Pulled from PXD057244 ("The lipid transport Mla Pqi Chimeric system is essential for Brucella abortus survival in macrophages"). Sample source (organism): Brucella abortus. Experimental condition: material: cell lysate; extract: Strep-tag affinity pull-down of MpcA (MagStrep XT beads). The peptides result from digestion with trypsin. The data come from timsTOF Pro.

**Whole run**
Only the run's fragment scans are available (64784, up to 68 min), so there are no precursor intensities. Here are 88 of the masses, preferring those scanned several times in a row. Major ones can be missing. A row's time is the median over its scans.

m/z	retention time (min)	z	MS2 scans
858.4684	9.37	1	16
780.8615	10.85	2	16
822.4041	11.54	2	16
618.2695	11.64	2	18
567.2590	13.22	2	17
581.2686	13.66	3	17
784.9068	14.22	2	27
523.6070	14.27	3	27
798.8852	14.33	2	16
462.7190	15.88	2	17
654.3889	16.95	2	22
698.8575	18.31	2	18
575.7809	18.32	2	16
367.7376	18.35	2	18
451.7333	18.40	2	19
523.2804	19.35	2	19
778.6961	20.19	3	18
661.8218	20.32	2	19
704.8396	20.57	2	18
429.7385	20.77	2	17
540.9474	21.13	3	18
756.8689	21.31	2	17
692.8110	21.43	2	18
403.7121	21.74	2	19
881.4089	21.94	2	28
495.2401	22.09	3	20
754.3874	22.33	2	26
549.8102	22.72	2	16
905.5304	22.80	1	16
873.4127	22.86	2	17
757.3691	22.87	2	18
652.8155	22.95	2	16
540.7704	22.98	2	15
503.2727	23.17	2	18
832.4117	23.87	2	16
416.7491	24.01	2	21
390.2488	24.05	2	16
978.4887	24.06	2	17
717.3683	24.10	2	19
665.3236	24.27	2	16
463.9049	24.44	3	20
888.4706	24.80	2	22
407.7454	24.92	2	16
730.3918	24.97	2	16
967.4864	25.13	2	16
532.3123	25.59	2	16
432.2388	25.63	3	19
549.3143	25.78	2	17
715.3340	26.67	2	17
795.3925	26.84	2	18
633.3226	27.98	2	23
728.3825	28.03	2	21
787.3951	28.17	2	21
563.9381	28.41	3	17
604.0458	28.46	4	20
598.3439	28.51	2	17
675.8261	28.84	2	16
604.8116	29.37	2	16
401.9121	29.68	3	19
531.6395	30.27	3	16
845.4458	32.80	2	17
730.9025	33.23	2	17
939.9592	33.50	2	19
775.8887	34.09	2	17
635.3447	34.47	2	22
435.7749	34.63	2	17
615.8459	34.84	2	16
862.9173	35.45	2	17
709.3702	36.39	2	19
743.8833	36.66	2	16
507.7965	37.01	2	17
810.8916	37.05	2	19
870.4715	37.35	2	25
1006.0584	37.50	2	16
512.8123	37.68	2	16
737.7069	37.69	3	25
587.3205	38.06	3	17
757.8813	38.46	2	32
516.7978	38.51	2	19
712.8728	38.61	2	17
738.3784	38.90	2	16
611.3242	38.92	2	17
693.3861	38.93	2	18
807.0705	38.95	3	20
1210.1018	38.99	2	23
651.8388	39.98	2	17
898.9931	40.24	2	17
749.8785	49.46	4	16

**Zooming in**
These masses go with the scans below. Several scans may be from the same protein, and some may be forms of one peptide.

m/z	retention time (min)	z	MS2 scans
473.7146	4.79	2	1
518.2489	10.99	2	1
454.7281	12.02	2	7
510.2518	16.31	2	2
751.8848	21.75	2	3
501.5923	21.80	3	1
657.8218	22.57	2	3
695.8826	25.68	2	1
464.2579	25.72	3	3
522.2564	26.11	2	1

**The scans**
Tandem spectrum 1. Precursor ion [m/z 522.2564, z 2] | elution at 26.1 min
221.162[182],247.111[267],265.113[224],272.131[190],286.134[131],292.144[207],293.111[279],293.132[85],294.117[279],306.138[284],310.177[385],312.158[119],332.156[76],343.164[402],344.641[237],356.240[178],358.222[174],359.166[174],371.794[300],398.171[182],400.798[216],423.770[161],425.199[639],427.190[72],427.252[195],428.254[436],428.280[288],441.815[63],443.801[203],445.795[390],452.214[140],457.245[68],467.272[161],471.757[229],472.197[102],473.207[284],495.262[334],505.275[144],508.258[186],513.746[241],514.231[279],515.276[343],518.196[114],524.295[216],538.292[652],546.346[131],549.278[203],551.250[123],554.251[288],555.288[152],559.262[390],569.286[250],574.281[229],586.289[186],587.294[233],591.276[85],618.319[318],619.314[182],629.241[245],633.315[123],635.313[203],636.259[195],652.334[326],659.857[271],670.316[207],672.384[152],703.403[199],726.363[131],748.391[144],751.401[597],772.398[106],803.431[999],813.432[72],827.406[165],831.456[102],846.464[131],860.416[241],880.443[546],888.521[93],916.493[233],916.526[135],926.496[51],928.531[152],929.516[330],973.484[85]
Best match: YEVNIDYK
Posterior probability: 99%
Source protein: CTP synthase (pyrG, Q57D05)
Fragment annotation: 310.18 = y2 | 425.20 = y3 | 538.29 = y4 | 652.33 = y5 | 751.40 = y6 | 880.44 = y7 | 293.11 = b2 | 619.31 = b5 | 635.31 = y5-NH3 | 265.11 = a2 | 513.75 = p-NH3 2+ | 343.16 = internal-EVN

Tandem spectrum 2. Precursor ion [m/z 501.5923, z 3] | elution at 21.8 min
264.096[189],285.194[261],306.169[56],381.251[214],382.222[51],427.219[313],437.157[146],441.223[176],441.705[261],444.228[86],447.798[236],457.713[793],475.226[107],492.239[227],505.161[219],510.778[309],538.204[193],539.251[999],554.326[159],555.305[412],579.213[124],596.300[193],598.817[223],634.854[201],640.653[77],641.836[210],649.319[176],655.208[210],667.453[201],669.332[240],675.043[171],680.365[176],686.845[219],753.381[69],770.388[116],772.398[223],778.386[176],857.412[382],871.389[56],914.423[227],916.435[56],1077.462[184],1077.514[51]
Best match: IAQIYGSTDIHER
Posterior probability: 99%
Source protein: CTP synthase (pyrG, Q57D05)
Fragment annotation: 441.22 = y3 | 669.33 = y5 | 770.39 = y6 | 857.41 = y7 | 914.42 = y8 | 457.71 = y8 2+ | 1077.51 = y9 | 539.25 = y9 2+ | 285.19 = a3

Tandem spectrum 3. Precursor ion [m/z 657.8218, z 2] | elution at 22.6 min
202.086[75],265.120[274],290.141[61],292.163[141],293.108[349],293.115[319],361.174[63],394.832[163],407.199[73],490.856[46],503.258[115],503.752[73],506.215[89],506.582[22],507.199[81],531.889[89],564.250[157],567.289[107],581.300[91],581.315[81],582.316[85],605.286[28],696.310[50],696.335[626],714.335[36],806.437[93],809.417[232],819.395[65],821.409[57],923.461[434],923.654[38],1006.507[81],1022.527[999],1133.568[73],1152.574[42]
Against scan 1, the neutral mass is about 271.13 Da heavier. Shared peaks include that scan's b2. Moved by the same mass: that scan's y2 to 581.30 (y4 here), y3 to 696.34 (y5 here), y4 to 809.42 (y6 here), y5 to 923.46 (y7 here), y6 to 1022.53 (y8 here).
Best match: YEVNIDYKDR
Posterior probability: 99%
Source protein: CTP synthase (pyrG, Q57D05)
Fragment annotation: 290.14 = y2 | 581.30 = y4 | 696.34 = y5 | 809.42 = y6 | 923.46 = y7 | 1022.53 = y8 | 293.12 = b2 | 506.22 = b4 | 503.26 = y8-NH3 2+ | 1133.57 = y9-H2O | 567.29 = y9-H2O 2+ | 265.12 = a2

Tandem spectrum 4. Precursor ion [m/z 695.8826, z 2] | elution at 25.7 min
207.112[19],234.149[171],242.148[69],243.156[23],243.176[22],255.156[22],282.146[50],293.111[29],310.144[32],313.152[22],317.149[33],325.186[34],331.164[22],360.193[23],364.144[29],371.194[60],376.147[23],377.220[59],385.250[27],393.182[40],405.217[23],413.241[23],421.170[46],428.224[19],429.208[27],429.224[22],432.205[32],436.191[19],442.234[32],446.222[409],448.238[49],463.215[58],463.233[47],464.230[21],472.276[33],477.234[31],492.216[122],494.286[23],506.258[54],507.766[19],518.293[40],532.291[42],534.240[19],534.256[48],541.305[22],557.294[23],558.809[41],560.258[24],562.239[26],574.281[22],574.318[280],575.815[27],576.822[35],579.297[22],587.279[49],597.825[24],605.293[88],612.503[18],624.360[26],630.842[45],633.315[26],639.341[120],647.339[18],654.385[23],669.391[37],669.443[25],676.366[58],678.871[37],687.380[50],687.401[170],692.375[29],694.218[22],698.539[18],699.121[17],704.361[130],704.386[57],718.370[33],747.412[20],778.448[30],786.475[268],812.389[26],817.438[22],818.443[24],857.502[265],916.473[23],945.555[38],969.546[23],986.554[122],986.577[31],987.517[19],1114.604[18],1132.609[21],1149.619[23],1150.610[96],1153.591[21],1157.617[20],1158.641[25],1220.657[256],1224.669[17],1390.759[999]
Best match: LGAYEAVLKPDSK
Posterior probability: 99%
Source protein: CTP synthase (pyrG, Q57D05)
Fragment annotation: 234.15 = y2 | 446.22 = y4 | 574.32 = y5 | 687.40 = y6 | 786.48 = y7 | 857.50 = y8 | 986.55 = y9 | 1149.62 = y10 | 1220.66 = y11 | 639.34 = y12 2+ | 242.15 = b3 | 405.22 = b4 | 534.26 = b5 | 605.29 = b6 | 704.36 = b7 | 817.44 = b8 | 945.56 = b9 | 1157.62 = b11 | 331.16 = y3-H2O | 557.29 = y5-NH3 | 669.39 = y6-H2O | 1132.61 = y10-NH3 | 587.28 = b6-H2O | 377.22 = a4 | 506.26 = a5 | 676.37 = a7 | 687.38 = p-NH3 2+ | 1390.76 = p | 413.24 = internal-EAVL | 421.17 = internal-GAYE

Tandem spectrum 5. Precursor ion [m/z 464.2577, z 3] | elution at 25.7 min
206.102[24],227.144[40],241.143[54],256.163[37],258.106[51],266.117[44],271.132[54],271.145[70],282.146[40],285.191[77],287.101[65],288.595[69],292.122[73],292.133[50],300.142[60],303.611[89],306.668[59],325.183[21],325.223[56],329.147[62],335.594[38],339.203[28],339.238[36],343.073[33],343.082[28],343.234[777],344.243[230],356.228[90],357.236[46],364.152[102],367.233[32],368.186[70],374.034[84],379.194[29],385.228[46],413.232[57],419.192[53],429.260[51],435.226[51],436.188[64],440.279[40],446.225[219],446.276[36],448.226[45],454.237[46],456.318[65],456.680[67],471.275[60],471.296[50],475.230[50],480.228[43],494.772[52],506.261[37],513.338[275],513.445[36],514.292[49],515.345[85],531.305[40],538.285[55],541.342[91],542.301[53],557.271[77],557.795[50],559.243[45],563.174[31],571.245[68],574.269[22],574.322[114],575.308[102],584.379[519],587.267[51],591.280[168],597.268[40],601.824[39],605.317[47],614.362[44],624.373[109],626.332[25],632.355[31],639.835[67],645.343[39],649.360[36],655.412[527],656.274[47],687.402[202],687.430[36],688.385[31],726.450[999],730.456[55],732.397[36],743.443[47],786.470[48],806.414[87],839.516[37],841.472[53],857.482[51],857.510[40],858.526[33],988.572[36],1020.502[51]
The same neutral mass as scan 4, in a different charge state and at about the same time. Recurring here: that scan's y4, y5, y6, y7 and y8.
Best match: LGAYEAVLKPDSK
Posterior probability: 90%
Source protein: CTP synthase (pyrG, Q57D05)
Fragment annotation: 446.23 = y4 | 574.32 = y5 | 687.40 = y6 | 786.47 = y7 | 857.51 = y8 | 429.26 = y8 2+ | 575.31 = y10 2+ | 385.23 = y7-NH3 2+ | 601.82 = y11-H2O 2+
Probably mixed in: SIAAAGIPVK/2 at m/z 463.79, with 343.23 = y3 | 456.32 = y4 | 513.34 = y5 | 584.38 = y6 | 655.41 = y7 | 726.45 = y8

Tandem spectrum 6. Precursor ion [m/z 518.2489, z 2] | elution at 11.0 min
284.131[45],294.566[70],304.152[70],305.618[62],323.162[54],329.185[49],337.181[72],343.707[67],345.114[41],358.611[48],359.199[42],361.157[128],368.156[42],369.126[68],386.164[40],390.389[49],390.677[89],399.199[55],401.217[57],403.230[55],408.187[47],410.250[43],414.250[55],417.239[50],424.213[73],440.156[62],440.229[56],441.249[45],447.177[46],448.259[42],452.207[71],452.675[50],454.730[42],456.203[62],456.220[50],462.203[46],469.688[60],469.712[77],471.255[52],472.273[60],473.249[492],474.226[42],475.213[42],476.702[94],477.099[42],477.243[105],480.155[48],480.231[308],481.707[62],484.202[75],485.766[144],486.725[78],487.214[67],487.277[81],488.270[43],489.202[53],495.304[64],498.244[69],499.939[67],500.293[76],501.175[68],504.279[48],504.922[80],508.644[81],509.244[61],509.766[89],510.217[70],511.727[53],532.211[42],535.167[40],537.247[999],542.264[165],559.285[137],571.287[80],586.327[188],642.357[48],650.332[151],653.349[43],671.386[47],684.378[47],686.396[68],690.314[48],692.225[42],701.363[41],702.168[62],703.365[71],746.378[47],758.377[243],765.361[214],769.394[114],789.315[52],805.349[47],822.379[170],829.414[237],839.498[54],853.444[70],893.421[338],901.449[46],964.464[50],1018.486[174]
Best match: AAAGDLGGTM(+15.99)R
Posterior probability: 99%
Source protein: CTP synthase (pyrG, Q57D05)
Fragment annotation: 480.23 = y4 | 537.25 = y5 | 650.33 = y6 | 765.36 = y7 | 822.38 = y8 | 893.42 = y9 | 964.46 = y10 | 386.16 = b5 | 473.25 = y5-CH4SO | 701.36 = y7-CH4SO | 805.35 = y8-NH3 | 474.23 = y10-NH3 2+ | 368.16 = b5-H2O | 509.24 = p-H2O 2+ | 329.19 = internal-LGGT

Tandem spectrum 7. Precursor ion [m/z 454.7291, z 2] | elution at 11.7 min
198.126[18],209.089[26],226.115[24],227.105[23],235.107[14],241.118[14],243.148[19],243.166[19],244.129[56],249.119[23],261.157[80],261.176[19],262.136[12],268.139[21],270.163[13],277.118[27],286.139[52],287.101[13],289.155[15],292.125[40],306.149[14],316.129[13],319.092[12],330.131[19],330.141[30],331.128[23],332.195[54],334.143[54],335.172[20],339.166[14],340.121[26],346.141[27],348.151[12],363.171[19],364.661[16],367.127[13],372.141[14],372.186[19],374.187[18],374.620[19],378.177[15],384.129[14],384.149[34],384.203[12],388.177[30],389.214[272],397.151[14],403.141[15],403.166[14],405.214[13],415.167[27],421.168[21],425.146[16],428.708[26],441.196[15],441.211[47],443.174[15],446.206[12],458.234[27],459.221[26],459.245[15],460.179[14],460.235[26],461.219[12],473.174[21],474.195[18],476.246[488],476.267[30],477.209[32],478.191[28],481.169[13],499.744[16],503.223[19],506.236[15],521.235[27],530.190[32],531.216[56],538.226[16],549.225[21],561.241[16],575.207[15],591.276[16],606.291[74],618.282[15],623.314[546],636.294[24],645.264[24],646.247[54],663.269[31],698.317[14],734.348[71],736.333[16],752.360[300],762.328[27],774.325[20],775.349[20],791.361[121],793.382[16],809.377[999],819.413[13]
Best match: none found

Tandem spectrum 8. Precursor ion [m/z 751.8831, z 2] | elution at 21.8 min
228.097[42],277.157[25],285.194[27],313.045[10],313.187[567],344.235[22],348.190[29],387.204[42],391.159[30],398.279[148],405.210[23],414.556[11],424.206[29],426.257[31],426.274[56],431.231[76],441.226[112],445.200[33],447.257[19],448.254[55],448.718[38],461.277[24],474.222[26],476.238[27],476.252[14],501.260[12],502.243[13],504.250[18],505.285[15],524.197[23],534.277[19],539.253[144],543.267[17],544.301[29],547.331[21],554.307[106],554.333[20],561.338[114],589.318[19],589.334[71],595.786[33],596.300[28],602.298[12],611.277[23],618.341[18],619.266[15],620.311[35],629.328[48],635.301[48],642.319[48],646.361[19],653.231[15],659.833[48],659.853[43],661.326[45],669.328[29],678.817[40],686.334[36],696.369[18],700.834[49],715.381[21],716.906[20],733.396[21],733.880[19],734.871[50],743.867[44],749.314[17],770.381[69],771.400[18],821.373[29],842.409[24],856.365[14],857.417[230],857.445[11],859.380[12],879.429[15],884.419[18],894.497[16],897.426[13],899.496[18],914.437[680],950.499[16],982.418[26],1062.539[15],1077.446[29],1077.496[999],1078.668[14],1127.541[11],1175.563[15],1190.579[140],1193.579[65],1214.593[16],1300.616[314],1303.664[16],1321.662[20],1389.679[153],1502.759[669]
The same neutral mass as scan 2, at another charge and at about the same time. Recurring here: that scan's y3, y5, y6, y7, y8, y9 and y9 2+.
Best match: IAQIYGSTDIHER
Posterior probability: 99%
Source protein: CTP synthase (pyrG, Q57D05)
Fragment annotation: 441.23 = y3 | 554.31 = y4 | 669.33 = y5 | 770.38 = y6 | 857.42 = y7 | 914.44 = y8 | 1077.50 = y9 | 539.25 = y9 2+ | 1190.58 = y10 | 595.79 = y10 2+ | 659.83 = y11 2+ | 1389.68 = y12 | 313.19 = b3 | 426.27 = b4 | 589.33 = b5 | 646.36 = b6 | 733.40 = b7 | 1062.54 = b10 | 448.72 = y8-H2O 2+ | 1300.62 = y11-H2O | 686.33 = y12-H2O 2+ | 629.33 = b6-NH3 | 715.38 = b7-H2O | 285.19 = a3 | 398.28 = a4 | 561.34 = a5 | 1502.76 = p | 277.16 = internal-IY | 476.25 = internal-AQIY

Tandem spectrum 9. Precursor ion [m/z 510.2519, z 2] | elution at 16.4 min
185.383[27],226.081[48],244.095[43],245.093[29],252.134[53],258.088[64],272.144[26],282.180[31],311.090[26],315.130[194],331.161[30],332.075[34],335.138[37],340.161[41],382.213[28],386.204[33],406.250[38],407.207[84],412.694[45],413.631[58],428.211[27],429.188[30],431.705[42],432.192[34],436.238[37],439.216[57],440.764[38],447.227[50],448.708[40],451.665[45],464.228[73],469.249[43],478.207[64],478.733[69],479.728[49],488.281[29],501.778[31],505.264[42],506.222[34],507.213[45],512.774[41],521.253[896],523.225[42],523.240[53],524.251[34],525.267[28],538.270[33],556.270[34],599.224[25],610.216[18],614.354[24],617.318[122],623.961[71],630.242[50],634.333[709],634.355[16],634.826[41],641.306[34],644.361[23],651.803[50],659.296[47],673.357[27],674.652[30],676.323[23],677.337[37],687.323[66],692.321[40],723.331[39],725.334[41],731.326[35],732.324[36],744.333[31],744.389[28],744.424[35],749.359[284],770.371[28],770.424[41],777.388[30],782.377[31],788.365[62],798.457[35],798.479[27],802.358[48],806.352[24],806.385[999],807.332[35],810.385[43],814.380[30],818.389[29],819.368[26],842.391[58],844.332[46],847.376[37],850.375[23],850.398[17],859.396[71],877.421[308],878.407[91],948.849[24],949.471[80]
Against scan 6, this peptide measures about 15.99 Da lighter. Shifted by that mass: scan 6's y4 to 464.23, y5 to 521.25, y6 to 634.33, y7 to 749.36, y8 to 806.39.
Best match: AAAGDLGGTMR
Posterior probability: 99%
Source protein: CTP synthase (pyrG, Q57D05)
Fragment annotation: 407.21 = y3 | 464.23 = y4 | 521.25 = y5 | 634.33 = y6 | 749.36 = y7 | 806.39 = y8 | 877.42 = y9 | 439.22 = y9 2+ | 556.27 = b7 | 617.32 = y6-NH3 | 732.32 = y7-NH3 | 788.37 = y8-H2O | 859.40 = y9-H2O | 538.27 = b7-H2O | 315.13 = internal-AAGD

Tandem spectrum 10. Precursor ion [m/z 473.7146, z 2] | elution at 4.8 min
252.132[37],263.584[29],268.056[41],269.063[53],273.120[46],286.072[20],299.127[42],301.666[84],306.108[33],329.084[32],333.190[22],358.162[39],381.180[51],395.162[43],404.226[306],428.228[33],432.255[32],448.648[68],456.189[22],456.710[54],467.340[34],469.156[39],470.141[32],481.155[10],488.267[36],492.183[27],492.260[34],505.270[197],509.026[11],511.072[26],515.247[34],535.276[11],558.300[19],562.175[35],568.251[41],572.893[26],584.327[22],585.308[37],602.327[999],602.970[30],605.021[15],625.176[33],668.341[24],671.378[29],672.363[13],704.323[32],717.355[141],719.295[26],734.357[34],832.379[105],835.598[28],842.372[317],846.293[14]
Best match: no reliable match

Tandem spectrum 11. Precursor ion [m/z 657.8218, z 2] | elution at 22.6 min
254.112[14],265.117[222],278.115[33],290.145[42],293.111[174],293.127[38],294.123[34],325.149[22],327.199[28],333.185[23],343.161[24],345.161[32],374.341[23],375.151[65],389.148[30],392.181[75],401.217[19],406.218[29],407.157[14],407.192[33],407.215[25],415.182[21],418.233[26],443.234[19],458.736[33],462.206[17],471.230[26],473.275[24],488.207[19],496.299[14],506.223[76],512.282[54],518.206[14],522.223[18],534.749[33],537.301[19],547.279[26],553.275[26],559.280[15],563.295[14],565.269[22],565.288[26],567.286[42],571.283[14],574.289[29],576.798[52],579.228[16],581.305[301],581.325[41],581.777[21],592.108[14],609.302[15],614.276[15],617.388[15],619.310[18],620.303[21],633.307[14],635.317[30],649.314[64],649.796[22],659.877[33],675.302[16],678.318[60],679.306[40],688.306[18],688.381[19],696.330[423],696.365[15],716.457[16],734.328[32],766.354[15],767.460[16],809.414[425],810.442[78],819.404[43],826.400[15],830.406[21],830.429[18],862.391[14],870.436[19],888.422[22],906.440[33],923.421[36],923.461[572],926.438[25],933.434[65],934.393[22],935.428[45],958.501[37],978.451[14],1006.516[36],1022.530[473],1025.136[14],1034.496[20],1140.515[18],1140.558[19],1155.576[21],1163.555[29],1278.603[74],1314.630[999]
The same precursor as scan 3 and at about the same time. Recurring here: that scan's b2, b4, y2, y4, y5, y6, y7 and y8.
Best match: YEVNIDYKDR
Posterior probability: 99%
Source protein: CTP synthase (pyrG, Q57D05)
Fragment annotation: 290.15 = y2 | 418.23 = y3 | 581.31 = y4 | 696.33 = y5 | 809.41 = y6 | 923.46 = y7 | 1022.53 = y8 | 293.11 = b2 | 392.18 = b3 | 506.22 = b4 | 619.31 = b5 | 734.33 = b6 | 1140.52 = b9 | 401.22 = y3-NH3 | 563.30 = y4-H2O | 678.32 = y5-H2O | 679.31 = y5-NH3 | 906.44 = y7-NH3 | 567.29 = y9-H2O 2+ | 488.21 = b4-H2O | 265.12 = a2 | 649.31 = p-NH3 2+ | 1314.63 = p | 325.15 = internal-EVN-H2O | 327.20 = internal-VNI | 343.16 = internal-EVN | 407.19 = internal-DYK

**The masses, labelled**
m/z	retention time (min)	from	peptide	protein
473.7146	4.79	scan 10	unknown	-
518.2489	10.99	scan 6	AAAGDLGGTM(+15.99)R	pyrG
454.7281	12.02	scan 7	unknown	-
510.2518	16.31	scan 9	AAAGDLGGTMR	pyrG
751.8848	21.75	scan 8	IAQIYGSTDIHER	pyrG
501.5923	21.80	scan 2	IAQIYGSTDIHER	pyrG
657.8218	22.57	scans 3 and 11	YEVNIDYKDR	pyrG
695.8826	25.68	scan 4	LGAYEAVLKPDSK	pyrG
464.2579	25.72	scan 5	LGAYEAVLKPDSK	pyrG
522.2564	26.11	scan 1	YEVNIDYK	pyrG

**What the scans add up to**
- Scans 1, 2, 3, 4, 5, 6, 8, 9 and 11: 5 peptides of CTP synthase (pyrG, Q57D05). These scans cover residues 429-465 and 470-479 of its 542 residues.